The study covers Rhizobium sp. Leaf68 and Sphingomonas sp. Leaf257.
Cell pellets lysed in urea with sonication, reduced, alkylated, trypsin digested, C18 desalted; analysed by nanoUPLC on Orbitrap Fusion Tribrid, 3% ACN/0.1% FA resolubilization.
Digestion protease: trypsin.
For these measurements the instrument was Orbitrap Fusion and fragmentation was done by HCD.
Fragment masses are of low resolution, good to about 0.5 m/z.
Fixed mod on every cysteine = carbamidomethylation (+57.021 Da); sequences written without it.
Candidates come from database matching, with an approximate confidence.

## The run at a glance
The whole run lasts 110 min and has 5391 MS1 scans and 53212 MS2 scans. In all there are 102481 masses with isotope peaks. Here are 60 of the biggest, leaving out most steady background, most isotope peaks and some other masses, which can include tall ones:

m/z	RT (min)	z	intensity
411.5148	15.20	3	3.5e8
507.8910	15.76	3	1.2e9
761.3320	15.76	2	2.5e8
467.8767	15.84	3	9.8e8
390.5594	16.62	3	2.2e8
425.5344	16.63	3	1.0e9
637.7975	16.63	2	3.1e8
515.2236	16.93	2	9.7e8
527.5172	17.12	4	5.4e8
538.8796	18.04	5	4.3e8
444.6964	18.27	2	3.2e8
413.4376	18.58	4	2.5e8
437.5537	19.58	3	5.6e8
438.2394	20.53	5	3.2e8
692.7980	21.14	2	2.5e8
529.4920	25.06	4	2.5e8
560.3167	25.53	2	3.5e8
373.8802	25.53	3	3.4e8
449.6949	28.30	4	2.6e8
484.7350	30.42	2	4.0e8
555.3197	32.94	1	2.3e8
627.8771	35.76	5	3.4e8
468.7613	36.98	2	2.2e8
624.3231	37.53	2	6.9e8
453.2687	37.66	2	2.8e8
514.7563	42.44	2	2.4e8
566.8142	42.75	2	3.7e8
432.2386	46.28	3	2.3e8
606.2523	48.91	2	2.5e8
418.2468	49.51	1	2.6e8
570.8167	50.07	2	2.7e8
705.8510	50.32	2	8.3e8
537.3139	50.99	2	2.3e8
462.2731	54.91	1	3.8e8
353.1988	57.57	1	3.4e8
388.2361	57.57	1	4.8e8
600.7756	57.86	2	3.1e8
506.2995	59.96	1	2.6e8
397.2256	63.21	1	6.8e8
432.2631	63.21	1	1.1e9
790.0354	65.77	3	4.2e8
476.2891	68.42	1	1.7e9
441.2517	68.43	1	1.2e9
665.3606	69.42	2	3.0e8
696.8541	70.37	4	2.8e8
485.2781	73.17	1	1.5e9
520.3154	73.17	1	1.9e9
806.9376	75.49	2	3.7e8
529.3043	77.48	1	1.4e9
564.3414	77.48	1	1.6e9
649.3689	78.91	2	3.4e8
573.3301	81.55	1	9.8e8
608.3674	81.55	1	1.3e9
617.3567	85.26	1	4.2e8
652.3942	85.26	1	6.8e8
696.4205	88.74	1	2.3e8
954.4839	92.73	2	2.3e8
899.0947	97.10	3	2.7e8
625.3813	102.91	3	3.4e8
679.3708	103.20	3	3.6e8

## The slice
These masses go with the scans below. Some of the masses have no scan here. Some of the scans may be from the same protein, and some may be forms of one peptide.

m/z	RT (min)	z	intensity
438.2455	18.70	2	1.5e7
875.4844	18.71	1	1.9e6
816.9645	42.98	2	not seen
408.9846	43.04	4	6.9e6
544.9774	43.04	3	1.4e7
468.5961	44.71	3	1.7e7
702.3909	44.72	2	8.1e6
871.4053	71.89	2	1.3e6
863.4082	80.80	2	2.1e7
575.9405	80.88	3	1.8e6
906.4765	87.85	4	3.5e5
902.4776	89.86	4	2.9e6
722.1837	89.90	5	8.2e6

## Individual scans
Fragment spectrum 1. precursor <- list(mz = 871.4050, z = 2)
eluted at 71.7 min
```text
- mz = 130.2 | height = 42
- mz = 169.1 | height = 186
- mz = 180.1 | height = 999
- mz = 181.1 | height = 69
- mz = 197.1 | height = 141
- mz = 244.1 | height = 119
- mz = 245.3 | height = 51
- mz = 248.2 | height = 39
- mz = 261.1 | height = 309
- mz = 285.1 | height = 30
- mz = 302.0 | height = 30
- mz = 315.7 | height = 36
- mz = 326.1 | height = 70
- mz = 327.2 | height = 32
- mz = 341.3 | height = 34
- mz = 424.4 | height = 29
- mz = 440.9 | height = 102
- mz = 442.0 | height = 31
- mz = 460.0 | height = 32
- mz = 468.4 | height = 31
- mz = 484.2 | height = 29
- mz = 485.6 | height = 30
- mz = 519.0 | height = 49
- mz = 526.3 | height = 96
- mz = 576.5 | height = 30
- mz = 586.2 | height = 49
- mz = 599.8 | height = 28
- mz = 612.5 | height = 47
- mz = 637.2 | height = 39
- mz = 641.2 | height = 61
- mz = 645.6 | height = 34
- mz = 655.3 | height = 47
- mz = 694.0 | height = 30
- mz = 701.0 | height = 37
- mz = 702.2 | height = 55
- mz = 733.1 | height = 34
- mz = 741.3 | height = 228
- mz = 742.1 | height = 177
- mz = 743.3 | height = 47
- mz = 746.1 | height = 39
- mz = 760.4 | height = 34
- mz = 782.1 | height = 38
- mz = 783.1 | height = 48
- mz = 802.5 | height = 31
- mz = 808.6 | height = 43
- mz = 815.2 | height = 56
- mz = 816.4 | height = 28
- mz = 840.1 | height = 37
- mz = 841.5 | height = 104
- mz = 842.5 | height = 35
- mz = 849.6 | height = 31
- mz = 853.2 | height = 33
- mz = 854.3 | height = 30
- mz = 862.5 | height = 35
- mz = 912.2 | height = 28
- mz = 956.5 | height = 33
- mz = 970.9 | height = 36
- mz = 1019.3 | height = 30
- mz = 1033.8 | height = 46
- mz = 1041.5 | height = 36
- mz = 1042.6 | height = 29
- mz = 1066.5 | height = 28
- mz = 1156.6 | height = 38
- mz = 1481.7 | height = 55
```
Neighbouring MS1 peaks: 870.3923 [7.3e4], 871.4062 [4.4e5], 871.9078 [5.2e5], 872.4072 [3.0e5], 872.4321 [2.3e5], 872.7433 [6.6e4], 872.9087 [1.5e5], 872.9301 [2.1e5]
Matched peaks: y2 +TK = 248.2 | y4 +FM = 526.3 | y5 +E = 655.3 | y7 +VS = 841.5 | y9 +AE = 1041.5 | y10 +D = 1156.6 | y13 +PVE = 1481.7 | y13++ = 741.3 | b2 +IM[Oxidation] = 261.1 | b5 +PVE = 586.2 | y1-NH3 = 130.2 | b2-NH3 = 244.1 | prec-H2O++ = 862.5 | y7 isotope = 842.5 | y9 isotope = 1042.6
Candidate: IM[Oxidation]PVEDAEVSEFMTK
Match confidence: 99%

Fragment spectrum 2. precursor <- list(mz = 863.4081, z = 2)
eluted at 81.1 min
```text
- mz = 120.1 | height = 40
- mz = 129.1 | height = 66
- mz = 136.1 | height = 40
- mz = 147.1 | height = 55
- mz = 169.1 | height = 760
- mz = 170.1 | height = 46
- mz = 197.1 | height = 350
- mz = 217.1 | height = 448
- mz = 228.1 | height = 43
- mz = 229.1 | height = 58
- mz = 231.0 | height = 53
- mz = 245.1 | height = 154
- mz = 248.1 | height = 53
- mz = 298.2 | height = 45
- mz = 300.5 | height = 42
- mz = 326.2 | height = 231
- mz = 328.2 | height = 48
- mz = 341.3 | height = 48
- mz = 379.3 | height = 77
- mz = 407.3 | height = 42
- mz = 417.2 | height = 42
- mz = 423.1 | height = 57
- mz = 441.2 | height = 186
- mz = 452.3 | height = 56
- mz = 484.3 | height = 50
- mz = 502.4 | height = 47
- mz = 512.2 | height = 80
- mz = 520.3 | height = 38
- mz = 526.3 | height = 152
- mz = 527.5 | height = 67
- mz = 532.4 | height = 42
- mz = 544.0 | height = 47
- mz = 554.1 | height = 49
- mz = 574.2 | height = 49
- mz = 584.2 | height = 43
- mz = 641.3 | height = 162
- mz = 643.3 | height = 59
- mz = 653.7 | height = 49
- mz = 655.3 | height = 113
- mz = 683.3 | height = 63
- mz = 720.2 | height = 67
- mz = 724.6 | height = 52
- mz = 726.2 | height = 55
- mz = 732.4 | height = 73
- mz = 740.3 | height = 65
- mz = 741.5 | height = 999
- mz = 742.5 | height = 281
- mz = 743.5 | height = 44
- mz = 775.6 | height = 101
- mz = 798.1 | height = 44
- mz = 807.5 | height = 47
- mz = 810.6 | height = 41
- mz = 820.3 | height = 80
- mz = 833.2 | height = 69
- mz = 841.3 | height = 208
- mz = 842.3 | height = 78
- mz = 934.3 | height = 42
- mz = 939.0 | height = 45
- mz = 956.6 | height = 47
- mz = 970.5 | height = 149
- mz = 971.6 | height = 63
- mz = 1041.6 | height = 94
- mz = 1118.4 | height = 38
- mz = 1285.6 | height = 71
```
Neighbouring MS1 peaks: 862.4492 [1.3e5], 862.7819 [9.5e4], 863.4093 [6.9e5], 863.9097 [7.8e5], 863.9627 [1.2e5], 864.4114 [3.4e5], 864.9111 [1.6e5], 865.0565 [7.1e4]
Compared with scan 1, the neutral mass is about 15.99 Da lighter. Shared peaks include that scan's y2, y4, y5, y7, y9 and y13++. Moved by the same mass: that scan's b2 to 245.1.
Matched peaks: y1 +K = 147.1 | y2 +T = 248.1 | y3 +M = 379.3 | y4 +F = 526.3 | y5 +E = 655.3 | y7 +VS = 841.3 | y8 +E = 970.5 | y9 +A = 1041.6 | y11 +ED = 1285.6 | y11++ = 643.3 | y13++ +PV = 741.5 | b2 +IM = 245.1 | b4 +PV = 441.2 | y1-H2O = 129.1 | y9-H2O++ = 512.2 | a2 = 217.1 | a9 = 956.6 | imm. F = 120.1 | y4 isotope = 527.5 | y7 isotope = 842.3 | y8 isotope = 971.6
Candidate: IMPVEDAEVSEFMTK
Match confidence: 99%

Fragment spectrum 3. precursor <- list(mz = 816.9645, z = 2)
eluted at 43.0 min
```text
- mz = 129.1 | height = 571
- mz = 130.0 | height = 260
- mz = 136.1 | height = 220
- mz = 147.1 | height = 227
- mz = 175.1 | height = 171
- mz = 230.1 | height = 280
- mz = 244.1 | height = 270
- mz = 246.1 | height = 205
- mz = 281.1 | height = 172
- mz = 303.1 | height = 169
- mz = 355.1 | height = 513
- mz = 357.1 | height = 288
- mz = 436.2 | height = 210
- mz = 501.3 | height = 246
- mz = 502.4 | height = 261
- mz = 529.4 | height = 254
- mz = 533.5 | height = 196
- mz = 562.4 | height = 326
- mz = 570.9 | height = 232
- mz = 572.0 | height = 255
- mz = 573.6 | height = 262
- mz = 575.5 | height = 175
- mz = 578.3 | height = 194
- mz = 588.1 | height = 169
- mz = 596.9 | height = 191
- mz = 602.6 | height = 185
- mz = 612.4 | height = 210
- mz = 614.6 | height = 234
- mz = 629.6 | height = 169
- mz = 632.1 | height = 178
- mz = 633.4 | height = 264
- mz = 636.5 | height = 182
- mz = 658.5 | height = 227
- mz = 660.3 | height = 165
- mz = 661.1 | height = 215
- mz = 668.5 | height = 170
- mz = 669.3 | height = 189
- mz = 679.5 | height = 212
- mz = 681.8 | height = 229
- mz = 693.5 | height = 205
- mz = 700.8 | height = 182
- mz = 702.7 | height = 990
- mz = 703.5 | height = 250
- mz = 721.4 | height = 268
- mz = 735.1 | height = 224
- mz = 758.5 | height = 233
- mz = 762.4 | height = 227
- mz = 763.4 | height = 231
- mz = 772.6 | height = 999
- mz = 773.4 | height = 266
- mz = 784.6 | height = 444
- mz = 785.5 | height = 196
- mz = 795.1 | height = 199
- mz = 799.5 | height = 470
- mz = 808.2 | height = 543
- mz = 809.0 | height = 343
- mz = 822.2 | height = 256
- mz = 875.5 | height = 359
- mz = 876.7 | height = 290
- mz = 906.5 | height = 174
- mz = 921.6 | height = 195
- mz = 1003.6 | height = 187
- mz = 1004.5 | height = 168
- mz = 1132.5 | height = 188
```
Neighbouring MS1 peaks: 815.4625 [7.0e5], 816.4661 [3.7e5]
Matched peaks: y1 +K = 147.1 | y2 +V = 246.1 | y6 = 562.4 | y7 +A = 633.4 | y8 +E = 762.4 | y9 +L = 875.5 | y10 +K = 1003.6 | y10++ = 502.4 | y11 +E = 1132.5 | y14++ +TGL = 702.7 | b2 +TK = 230.1 | b5 +TGL = 501.3 | b7 +EK = 758.5 | y1-H2O = 129.1 | b6-H2O = 612.4 | y3 or a3 = 303.1 | prec-H2O++ = 808.2
Candidate: TKTGLEKLEATASGVK
Match confidence: 99%

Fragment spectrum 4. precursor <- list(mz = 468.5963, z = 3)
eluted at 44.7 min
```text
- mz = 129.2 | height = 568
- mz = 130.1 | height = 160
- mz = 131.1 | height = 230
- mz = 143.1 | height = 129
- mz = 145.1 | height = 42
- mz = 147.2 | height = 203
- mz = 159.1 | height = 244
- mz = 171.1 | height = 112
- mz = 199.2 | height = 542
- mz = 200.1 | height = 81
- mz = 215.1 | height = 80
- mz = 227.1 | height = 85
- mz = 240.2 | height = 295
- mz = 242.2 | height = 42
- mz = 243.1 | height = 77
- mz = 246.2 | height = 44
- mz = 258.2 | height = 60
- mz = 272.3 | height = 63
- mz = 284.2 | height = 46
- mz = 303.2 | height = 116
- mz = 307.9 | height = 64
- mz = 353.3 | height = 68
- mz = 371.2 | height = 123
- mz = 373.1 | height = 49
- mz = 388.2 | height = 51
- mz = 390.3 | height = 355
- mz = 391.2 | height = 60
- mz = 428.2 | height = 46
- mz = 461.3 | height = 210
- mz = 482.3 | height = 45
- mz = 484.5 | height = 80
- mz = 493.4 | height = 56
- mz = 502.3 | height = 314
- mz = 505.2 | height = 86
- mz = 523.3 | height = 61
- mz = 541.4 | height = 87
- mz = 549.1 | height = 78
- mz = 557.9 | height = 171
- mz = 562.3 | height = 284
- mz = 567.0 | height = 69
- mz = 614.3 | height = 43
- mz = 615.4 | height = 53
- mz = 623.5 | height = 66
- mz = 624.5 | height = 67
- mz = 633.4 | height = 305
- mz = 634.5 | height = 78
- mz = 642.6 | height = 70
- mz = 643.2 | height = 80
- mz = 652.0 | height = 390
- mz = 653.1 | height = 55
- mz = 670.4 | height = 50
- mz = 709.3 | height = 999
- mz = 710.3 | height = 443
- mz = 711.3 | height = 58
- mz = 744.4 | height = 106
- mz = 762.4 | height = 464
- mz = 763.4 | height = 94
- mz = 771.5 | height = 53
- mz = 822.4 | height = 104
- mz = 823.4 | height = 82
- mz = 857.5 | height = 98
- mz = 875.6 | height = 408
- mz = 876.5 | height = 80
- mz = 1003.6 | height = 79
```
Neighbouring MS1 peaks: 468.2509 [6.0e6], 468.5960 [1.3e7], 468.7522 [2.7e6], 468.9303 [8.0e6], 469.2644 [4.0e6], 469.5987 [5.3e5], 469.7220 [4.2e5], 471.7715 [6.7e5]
Relative to scan 3, the neutral mass is about 229.15 Da lighter. The peaks in common include scan 3's y1, y2, y6, y7, y8, y9, y10 and y10++. Shifted by that mass: that scan's b5 to 272.3 (b3 here).
Matched peaks: y1 +K = 147.2 | y2 +V = 246.2 | y3 +G = 303.2 | y4 +S = 390.3 | y5 +A = 461.3 | y6 +T = 562.3 | y7 +A = 633.4 | y8 +E = 762.4 | y9 +L = 875.6 | y10 +K = 1003.6 | y10++ = 502.3 | y11++ +E = 567.0 | y12++ +L = 623.5 | y13++ +G = 652.0 | b2 +TG = 159.1 | b3 +L = 272.3 | b7 = 771.5 | y1-H2O = 129.2 | y8-H2O = 744.4 | y9-H2O = 857.5 | y10-H2O++ = 493.4 | y11-H2O++ = 557.9 | a2 = 131.1 | y4 isotope = 391.2 | y7 isotope = 634.5 | y8 isotope = 763.4 | y9 isotope = 876.5
Candidate: TGLEKLEATASGVK
Match confidence: 99%

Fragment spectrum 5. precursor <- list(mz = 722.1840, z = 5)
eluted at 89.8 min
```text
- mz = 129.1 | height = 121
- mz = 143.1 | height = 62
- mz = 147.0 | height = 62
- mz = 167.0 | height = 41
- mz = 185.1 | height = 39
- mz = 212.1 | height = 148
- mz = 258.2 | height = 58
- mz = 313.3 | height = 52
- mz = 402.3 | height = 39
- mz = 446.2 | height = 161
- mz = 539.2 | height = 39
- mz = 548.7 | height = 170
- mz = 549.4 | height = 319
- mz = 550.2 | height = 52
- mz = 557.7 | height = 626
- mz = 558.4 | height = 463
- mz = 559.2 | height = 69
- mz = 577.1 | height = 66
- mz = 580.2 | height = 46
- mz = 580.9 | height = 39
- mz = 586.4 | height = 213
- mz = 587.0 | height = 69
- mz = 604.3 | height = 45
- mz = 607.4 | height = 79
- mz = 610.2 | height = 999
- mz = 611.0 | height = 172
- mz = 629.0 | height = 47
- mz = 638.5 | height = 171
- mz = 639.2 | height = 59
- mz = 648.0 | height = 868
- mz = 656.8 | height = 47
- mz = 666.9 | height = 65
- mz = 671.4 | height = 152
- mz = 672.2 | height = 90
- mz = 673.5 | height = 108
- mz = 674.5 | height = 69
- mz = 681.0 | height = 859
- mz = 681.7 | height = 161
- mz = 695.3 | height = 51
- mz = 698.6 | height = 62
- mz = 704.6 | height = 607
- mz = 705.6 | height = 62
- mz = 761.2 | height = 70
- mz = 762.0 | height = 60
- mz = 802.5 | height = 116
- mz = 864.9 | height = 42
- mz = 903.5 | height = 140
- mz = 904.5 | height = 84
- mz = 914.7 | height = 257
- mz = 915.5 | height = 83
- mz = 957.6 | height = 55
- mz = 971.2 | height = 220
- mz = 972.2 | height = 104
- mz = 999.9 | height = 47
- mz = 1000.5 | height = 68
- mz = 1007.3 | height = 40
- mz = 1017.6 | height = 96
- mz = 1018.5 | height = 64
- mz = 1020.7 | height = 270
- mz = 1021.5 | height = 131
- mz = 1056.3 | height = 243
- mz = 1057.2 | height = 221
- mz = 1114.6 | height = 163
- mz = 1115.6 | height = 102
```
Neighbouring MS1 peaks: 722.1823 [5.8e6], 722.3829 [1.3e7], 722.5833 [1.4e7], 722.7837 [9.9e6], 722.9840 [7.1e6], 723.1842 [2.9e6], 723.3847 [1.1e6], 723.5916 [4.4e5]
Matched peaks: y1 +K = 147.0 | y4 +GLE = 446.2 | y6 +NI = 673.5 | y7 +E = 802.5 | y8 +T = 903.5 | y9 +N = 1017.6 | y10 +P = 1114.6 | y10++ = 557.7 | y11++ +V = 607.4 | b2 +AA = 143.1 | b4 +MK = 402.3 | b7 +GPD = 671.4 | b13++ = 629.0 | b17+++ = 586.4 | b18++ +A = 914.7 | b18+++ = 610.2 | b19++ +I = 971.2 | b19+++ = 648.0 | b20++ +V = 1020.7 | b20+++ = 681.0 | b21++ +A = 1056.3 | b21+++ = 704.6 | y2-H2O = 258.2 | y9-NH3 = 1000.5 | y8 isotope = 904.5 | y9 isotope = 1018.5 | y10 isotope = 1115.6
Candidate: AAMKGPDGKVETAEFSHAIVAIGIVPNTENIGLEK
Match confidence: 99%

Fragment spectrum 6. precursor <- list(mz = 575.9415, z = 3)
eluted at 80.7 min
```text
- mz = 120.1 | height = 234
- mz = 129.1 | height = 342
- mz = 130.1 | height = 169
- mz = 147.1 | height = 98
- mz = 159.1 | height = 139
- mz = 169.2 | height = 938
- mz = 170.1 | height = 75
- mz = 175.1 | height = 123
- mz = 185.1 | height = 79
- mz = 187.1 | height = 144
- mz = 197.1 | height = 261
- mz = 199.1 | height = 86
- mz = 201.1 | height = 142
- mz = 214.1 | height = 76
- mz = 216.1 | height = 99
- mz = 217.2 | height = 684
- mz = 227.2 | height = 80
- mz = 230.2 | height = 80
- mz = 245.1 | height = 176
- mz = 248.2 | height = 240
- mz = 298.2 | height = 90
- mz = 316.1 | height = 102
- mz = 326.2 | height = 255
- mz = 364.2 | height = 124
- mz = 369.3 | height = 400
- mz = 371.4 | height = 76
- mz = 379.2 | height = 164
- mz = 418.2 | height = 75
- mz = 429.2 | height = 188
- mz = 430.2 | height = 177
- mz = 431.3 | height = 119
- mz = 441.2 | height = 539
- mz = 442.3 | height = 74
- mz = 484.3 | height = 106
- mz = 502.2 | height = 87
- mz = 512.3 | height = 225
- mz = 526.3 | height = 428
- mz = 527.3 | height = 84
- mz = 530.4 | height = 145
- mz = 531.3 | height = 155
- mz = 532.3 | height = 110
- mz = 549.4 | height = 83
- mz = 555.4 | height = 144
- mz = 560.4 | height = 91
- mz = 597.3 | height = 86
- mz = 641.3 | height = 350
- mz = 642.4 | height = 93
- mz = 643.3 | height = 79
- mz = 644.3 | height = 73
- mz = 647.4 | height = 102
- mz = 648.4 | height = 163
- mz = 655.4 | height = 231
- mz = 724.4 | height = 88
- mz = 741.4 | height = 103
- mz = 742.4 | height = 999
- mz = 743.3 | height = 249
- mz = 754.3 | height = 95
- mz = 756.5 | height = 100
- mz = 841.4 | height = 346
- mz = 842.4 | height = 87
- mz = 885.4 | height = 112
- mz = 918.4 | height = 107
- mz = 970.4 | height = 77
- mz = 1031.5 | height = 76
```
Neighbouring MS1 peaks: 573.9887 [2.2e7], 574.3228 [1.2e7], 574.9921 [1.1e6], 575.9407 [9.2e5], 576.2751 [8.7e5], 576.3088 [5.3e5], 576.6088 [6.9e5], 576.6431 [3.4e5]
The same neutral mass as scan 2, in a different charge state and at about the same time. Shared peaks include scan 2's y1, y2, y3, y4, y5, y7, y8 and y13++.
Matched peaks: y1 +K = 147.1 | y2 +T = 248.2 | y3 +M = 379.2 | y4 +F = 526.3 | y5 +E = 655.4 | y6 +S = 742.4 | y7 +V = 841.4 | y8 +E = 970.4 | y13++ = 741.4 | b2 +IM = 245.1 | b4 +PV = 441.2 | b7 +EDA = 756.5 | b8 +E = 885.4 | y1-H2O = 129.1 | y2-H2O = 230.2 | y6-H2O = 724.4 | b2-H2O = 227.2 | a2 = 217.2 | imm. F = 120.1 | b4 isotope = 442.3 | y4 isotope = 527.3 | y6 isotope = 743.3 | y7 isotope = 842.4
Candidate: IMPVEDAEVSEFMTK
Match confidence: 99%

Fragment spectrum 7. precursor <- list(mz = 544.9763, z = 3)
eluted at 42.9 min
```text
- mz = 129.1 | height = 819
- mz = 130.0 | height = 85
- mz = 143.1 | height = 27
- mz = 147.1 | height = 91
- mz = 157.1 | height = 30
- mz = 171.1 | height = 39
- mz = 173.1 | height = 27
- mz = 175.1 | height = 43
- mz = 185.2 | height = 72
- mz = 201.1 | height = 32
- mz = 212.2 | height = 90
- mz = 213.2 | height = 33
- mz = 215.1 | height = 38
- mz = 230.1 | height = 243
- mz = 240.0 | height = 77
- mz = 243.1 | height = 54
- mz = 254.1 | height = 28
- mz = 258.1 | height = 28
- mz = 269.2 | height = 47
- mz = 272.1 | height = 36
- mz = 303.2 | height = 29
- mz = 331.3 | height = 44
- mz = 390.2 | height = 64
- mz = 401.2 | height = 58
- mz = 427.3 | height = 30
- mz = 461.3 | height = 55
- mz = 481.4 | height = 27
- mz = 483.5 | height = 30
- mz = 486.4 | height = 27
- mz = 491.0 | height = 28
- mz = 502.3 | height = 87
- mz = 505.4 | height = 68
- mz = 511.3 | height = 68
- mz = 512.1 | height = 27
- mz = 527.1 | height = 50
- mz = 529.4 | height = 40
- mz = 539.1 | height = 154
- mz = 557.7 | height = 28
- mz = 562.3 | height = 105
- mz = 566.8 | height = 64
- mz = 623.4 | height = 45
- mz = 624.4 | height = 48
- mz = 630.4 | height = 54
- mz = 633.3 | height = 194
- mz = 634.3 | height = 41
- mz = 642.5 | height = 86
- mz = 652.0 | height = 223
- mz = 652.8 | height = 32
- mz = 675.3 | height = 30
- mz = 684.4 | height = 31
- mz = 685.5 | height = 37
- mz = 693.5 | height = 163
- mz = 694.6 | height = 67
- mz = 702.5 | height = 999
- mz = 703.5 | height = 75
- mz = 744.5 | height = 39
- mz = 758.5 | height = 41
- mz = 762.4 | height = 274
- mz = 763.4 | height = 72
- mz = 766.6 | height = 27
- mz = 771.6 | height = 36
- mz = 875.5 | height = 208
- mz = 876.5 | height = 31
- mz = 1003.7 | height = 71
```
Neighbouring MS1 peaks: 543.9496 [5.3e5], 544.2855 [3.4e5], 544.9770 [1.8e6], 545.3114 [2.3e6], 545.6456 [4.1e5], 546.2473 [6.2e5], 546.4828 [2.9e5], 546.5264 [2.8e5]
The same neutral mass as scan 3, at another charge and at about the same time. The peaks in common include scan 3's y1, y6, y7, y8, y9, y10, y10++ and y14++.
Matched peaks: y1 +K = 147.1 | y4 +SGV = 390.2 | y5 +A = 461.3 | y6 +T = 562.3 | y7 +A = 633.3 | y8 +E = 762.4 | y9 +L = 875.5 | y10 +K = 1003.7 | y10++ = 502.3 | y12++ +LE = 623.4 | y13++ +G = 652.0 | y14++ +T = 702.5 | y15++ +K = 766.6 | b2 +TK = 230.1 | b3 +T = 331.3 | b6 +GLE = 630.4 | b7 +K = 758.5 | y1-H2O = 129.1 | y14-H2O++ = 693.5 | b2-H2O = 212.2 | prec-H2O+++ = 539.1 | y7 isotope = 634.3 | y8 isotope = 763.4 | y9 isotope = 876.5
Candidate: TKTGLEKLEATASGVK
Match confidence: 99%

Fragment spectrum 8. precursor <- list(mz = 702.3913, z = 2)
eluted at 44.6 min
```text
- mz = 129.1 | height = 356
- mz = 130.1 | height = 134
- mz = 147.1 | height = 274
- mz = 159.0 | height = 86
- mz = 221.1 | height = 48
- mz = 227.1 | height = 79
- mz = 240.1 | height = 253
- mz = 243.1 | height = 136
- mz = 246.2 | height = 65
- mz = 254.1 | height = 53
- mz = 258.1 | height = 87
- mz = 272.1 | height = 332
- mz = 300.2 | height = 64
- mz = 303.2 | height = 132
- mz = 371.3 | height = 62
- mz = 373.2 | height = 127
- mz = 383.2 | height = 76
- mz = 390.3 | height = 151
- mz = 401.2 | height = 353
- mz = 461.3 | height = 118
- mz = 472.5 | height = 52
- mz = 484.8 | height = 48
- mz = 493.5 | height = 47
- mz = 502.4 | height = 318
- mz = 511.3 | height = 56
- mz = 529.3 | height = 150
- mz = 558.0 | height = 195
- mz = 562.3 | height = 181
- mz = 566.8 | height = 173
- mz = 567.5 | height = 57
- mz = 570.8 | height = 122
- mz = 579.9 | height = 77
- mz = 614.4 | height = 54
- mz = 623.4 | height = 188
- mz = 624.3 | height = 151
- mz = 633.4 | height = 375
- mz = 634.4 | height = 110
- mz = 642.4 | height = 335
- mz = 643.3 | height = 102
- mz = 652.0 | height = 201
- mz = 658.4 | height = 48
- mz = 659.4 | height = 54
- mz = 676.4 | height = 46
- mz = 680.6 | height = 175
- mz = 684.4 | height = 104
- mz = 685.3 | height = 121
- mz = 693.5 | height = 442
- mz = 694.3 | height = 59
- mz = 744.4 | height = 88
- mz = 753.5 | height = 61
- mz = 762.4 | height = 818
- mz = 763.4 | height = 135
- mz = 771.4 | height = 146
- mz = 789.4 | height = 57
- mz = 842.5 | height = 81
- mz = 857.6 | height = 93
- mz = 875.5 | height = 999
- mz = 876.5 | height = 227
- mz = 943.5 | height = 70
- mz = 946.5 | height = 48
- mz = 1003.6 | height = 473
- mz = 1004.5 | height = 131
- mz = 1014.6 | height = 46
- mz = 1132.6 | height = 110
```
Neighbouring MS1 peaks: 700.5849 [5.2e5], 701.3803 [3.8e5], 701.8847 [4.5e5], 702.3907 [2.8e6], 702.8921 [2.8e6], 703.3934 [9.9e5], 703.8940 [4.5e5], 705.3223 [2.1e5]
The same neutral mass as scan 4, at another charge and at about the same time. Recurring here: scan 4's y7, y8, y9, y10, y10++, y11++, y12++ and y13++.
Matched peaks: y1 +K = 147.1 | y2 +V = 246.2 | y3 +G = 303.2 | y4 +S = 390.3 | y5 +A = 461.3 | y6 +T = 562.3 | y7 +A = 633.4 | y8 +E = 762.4 | y9 +L = 875.5 | y10 +K = 1003.6 | y10++ = 502.4 | y11 +E = 1132.6 | y11++ = 566.8 | y12++ +L = 623.4 | y13++ +G = 652.0 | b2 +TG = 159.0 | b3 +L = 272.1 | b4 +E = 401.2 | b5 +K = 529.3 | b6 +L = 642.4 | b7 +E = 771.4 | b8 +A = 842.5 | b9 +T = 943.5 | b10 +A = 1014.6 | b12++ +SG = 579.9 | y1-H2O = 129.1 | y8-H2O = 744.4 | y9-H2O = 857.6 | y10-H2O++ = 493.5 | y11-H2O++ = 558.0 | b3-H2O = 254.1 | b4-H2O = 383.2 | b5-H2O = 511.3 | b7-H2O = 753.5 | a6 = 614.4 | a4 or y4-NH3 = 373.2 | prec-H2O++ = 693.5 | y7 isotope = 634.4 | b6 isotope = 643.3 | y8 isotope = 763.4 | y9 isotope = 876.5 | y10 isotope = 1004.5
Candidate: TGLEKLEATASGVK
Match confidence: 99%

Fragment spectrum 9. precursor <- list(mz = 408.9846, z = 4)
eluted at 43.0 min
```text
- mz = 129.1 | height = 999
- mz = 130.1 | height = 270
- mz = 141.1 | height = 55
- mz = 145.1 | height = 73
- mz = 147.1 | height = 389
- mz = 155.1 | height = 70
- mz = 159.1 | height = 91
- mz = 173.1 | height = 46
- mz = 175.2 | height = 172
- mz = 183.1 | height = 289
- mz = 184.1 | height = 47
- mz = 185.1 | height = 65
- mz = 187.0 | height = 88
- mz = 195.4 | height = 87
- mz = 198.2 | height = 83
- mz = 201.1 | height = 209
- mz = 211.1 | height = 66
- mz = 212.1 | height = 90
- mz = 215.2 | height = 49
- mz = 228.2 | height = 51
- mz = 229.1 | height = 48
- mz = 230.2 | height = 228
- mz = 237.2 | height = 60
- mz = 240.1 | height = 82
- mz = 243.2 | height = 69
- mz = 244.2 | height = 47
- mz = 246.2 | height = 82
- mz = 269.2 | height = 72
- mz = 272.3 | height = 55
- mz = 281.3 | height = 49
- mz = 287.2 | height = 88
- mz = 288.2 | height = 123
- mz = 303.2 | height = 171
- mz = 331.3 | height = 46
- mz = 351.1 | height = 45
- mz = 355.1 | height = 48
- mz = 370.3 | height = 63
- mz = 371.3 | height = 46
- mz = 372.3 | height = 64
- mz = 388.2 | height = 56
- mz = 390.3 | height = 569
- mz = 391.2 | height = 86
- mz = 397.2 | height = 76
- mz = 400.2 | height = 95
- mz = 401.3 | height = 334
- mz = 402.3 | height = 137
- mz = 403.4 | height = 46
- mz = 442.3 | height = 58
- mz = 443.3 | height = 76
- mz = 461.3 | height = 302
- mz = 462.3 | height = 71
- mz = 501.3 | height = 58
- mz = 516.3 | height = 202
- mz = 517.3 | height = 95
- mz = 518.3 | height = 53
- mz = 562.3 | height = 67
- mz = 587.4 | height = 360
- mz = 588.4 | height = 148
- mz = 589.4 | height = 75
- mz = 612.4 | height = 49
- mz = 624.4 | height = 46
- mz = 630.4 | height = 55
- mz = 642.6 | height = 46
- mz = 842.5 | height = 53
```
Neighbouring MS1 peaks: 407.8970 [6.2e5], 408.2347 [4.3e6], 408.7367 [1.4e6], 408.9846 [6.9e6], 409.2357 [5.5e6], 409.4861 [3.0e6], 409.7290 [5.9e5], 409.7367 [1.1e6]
Same neutral mass as scan 7, in a different charge state and at about the same time. Recurring here: scan 7's b2, b3, b6, y1, y4, y5 and y6.
Matched peaks: y1 +K = 147.1 | y2 +V = 246.2 | y3 +G = 303.2 | y4 +S = 390.3 | y5 +A = 461.3 | y6 +T = 562.3 | b2 +TK = 230.2 | b3 +T = 331.3 | b4 +G = 388.2 | b5 +L = 501.3 | b6 +E = 630.4 | y1-H2O = 129.1 | y2-H2O = 228.2 | y4-H2O = 372.3 | y5-H2O = 443.3 | b2-H2O = 212.1 | b4-H2O = 370.3 | b6-H2O = 612.4 | y4 isotope = 391.2 | y5 isotope = 462.3
Candidate: TKTGLEKLEATASGVK
Match confidence: 99%

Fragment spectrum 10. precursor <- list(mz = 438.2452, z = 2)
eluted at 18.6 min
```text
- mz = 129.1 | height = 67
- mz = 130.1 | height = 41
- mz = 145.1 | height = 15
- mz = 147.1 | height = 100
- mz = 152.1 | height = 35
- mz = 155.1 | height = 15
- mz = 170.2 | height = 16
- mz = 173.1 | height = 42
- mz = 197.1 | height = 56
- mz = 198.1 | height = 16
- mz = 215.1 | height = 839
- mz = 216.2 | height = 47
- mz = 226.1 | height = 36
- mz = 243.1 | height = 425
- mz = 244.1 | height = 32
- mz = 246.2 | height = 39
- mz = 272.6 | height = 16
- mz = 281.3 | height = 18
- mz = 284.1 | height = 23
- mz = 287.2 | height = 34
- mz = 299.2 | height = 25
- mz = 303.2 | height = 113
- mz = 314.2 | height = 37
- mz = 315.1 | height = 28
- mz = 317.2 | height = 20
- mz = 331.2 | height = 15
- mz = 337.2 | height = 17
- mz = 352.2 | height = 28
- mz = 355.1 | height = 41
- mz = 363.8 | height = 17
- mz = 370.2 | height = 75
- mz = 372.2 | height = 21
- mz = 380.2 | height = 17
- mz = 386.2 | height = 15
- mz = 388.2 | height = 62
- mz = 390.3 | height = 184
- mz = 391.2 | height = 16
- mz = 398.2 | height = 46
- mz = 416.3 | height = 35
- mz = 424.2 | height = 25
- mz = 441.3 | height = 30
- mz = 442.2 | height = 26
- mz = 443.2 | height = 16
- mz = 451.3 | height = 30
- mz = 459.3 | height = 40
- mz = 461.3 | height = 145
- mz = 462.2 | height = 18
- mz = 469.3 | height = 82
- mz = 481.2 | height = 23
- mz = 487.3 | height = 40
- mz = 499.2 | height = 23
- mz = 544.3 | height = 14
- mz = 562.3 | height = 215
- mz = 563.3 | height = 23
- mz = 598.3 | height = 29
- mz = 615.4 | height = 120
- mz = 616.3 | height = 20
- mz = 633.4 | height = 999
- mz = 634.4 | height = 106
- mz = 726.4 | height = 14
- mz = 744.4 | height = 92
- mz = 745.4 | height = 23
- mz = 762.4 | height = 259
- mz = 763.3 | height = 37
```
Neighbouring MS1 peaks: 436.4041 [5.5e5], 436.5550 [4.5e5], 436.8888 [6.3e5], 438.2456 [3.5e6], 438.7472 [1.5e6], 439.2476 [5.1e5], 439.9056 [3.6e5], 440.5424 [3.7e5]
Against scan 4, the neutral mass is about 528.29 Da lighter. Shared peaks include that scan's y1, y2, y3, y4, y5, y6, y7 and y8. Shifted by that mass: that scan's b7 to 243.1 (b2 here).
Matched peaks: y1 +K = 147.1 | y2 +V = 246.2 | y3 +G = 303.2 | y4 +S = 390.3 | y5 +A = 461.3 | y6 +T = 562.3 | y7 +A = 633.4 | y7++ = 317.2 | y8 +E = 762.4 | b2 +LE = 243.1 | b3 +A = 314.2 | y1-H2O = 129.1 | y4-H2O = 372.2 | y7-H2O = 615.4 | y8-H2O = 744.4 | b5-NH3 = 469.3 | a2 = 215.1 | y4 isotope = 391.2 | y5 isotope = 462.2 | y6 isotope = 563.3 | y7 isotope = 634.4 | y8 isotope = 763.3
Candidate: LEATASGVK
Match confidence: 99%

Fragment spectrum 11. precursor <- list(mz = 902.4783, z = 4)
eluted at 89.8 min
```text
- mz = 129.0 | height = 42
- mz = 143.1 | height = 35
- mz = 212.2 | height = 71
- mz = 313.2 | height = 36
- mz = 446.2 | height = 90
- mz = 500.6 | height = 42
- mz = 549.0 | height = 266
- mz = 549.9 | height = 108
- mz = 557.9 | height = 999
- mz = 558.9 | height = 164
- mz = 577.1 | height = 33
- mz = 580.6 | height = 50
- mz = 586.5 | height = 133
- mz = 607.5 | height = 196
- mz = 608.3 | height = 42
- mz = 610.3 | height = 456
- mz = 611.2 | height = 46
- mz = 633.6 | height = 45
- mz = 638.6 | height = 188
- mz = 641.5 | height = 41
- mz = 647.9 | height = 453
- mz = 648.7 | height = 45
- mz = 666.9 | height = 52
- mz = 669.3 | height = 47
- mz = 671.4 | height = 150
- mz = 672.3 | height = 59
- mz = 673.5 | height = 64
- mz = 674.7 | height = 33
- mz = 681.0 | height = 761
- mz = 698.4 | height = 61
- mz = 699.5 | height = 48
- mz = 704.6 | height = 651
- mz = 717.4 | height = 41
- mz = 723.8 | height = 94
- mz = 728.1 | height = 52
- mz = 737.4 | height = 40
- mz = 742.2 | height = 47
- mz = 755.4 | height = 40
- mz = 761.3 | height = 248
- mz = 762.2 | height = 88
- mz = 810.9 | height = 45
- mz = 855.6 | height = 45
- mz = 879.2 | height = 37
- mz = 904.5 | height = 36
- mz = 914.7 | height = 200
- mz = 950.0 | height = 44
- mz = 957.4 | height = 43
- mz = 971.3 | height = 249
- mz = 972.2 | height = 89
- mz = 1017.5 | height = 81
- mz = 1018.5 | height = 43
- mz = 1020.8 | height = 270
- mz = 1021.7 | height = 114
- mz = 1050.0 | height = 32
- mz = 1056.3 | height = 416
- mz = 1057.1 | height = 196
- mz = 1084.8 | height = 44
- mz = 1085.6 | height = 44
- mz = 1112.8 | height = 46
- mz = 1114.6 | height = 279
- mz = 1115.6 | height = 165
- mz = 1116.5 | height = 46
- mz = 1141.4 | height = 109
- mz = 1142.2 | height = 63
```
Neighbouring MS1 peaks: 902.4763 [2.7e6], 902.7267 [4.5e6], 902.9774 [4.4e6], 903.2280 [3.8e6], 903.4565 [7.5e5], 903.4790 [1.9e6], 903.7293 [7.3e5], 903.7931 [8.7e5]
The same neutral mass as scan 5, in a different charge state and at about the same time. Shared peaks include that scan's b21++, b21+++, y4, y6, y9, y10, y10++ and y11++.
Matched peaks: y4 = 446.2 | y6 +NI = 673.5 | y9 +NTE = 1017.5 | y10 +P = 1114.6 | y10++ = 557.9 | y11++ +V = 607.5 | b2 +AA = 143.1 | b7 = 671.4 | b17+++ = 586.5 | b18++ +A = 914.7 | b18+++ = 610.3 | b19++ +I = 971.3 | b19+++ = 647.9 | b20++ +V = 1020.8 | b20+++ = 681.0 | b21++ +A = 1056.3 | b21+++ = 704.6 | b22++ +I = 1112.8 | b23++ +G = 1141.4 | b23+++ = 761.3 | b7 isotope = 672.3 | y9 isotope = 1018.5 | y10 isotope = 1115.6
Candidate: AAMKGPDGKVETAEFSHAIVAIGIVPNTENIGLEK
Match confidence: 99%

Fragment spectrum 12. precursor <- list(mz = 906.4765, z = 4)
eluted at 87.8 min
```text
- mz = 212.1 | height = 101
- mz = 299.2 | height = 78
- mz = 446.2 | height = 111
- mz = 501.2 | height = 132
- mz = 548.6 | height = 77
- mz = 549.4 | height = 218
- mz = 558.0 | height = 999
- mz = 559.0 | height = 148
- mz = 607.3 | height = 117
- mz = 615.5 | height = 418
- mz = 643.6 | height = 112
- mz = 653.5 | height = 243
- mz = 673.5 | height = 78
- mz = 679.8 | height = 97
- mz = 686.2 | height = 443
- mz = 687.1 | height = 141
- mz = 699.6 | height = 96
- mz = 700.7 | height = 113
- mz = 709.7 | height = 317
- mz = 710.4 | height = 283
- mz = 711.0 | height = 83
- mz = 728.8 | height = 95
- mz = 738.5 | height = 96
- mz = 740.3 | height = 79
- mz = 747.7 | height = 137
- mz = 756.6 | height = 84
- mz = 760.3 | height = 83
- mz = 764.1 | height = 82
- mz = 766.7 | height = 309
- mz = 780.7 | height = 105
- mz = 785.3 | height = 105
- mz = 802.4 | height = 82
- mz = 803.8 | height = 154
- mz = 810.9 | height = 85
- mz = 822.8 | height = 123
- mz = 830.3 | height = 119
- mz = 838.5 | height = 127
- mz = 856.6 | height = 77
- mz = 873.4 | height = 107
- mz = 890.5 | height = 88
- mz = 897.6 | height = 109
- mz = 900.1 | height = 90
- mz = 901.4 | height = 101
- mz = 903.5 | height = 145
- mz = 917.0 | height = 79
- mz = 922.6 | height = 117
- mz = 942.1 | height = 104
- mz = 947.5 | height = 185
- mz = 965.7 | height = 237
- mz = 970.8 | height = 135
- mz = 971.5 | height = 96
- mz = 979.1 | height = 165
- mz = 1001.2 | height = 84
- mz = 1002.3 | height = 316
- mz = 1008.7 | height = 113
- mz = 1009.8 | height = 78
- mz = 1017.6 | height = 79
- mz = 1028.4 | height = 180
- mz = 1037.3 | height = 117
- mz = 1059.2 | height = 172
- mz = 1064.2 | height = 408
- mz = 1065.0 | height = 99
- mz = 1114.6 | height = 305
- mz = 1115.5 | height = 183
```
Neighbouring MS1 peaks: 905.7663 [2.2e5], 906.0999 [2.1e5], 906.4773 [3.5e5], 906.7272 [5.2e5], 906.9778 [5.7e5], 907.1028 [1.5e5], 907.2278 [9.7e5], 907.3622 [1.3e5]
Compared with scan 11, the neutral mass is about 15.99 Da heavier. Shared peaks include that scan's y4, y6, y9, y10, y10++ and y11++. Shifted by that mass, divided by the ion's charge: scan 11's b18++ to 922.6, b18+++ to 615.5, b19++ to 979.1, b20++ to 1028.4, b20+++ to 686.2.
Matched peaks: y4 = 446.2 | y6 +NI = 673.5 | y7 +E = 802.4 | y8 +T = 903.5 | y9 +N = 1017.6 | y10 +P = 1114.6 | y10++ = 558.0 | y11++ +V = 607.3 | y17++ = 890.5 | b18++ = 922.6 | b18+++ = 615.5 | b19++ +I = 979.1 | b20++ +V = 1028.4 | b20+++ = 686.2 | b21++ +A = 1064.2 | b21+++ = 709.7 | b23+++ +IG = 766.7 | y7-NH3 = 785.3 | y18-H2O++ = 917.0 | y10 isotope = 1115.5
Candidate: AAM[Oxidation]KGPDGKVETAEFSHAIVAIGIVPNTENIGLEK
Match confidence: 90%

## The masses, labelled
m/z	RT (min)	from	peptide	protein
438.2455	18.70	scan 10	LEATASGVK	Dihydrolipoyl dehydrogenase (A0A147ISF6)
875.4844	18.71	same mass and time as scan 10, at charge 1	LEATASGVK	Dihydrolipoyl dehydrogenase (A0A147ISF6)
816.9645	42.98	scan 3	TKTGLEKLEATASGVK	Dihydrolipoyl dehydrogenase (A0A147ISF6)
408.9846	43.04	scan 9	TKTGLEKLEATASGVK	Dihydrolipoyl dehydrogenase (A0A147ISF6)
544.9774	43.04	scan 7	TKTGLEKLEATASGVK	Dihydrolipoyl dehydrogenase (A0A147ISF6)
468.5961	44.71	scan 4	TGLEKLEATASGVK	Dihydrolipoyl dehydrogenase (A0A147ISF6)
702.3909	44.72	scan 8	TGLEKLEATASGVK	Dihydrolipoyl dehydrogenase (A0A147ISF6)
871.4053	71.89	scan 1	IM[Oxidation]PVEDAEVSEFMTK	Dihydrolipoyl dehydrogenase (A0A147ISF6)
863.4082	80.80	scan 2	IMPVEDAEVSEFMTK	Dihydrolipoyl dehydrogenase (A0A147ISF6)
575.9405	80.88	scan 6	IMPVEDAEVSEFMTK	Dihydrolipoyl dehydrogenase (A0A147ISF6)
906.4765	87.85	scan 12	AAM[Oxidation]KGPDGKVETAEFSHAIVAIGIVPNTENIGLEK	Dihydrolipoyl dehydrogenase (A0A147ISF6)
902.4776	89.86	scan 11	AAMKGPDGKVETAEFSHAIVAIGIVPNTENIGLEK	Dihydrolipoyl dehydrogenase (A0A147ISF6)
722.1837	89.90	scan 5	AAMKGPDGKVETAEFSHAIVAIGIVPNTENIGLEK	Dihydrolipoyl dehydrogenase (A0A147ISF6)

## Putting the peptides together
- Scans 1, 2, 3, 4, 5, 6, 7, 8, 9, 10, 11 and 12: 5 peptides of Dihydrolipoyl dehydrogenase (SB4_11535, A0A147ISF6, Sphingomonas sanguinis). These scans cover residues 207-221 and 232-282 of its 470 residues.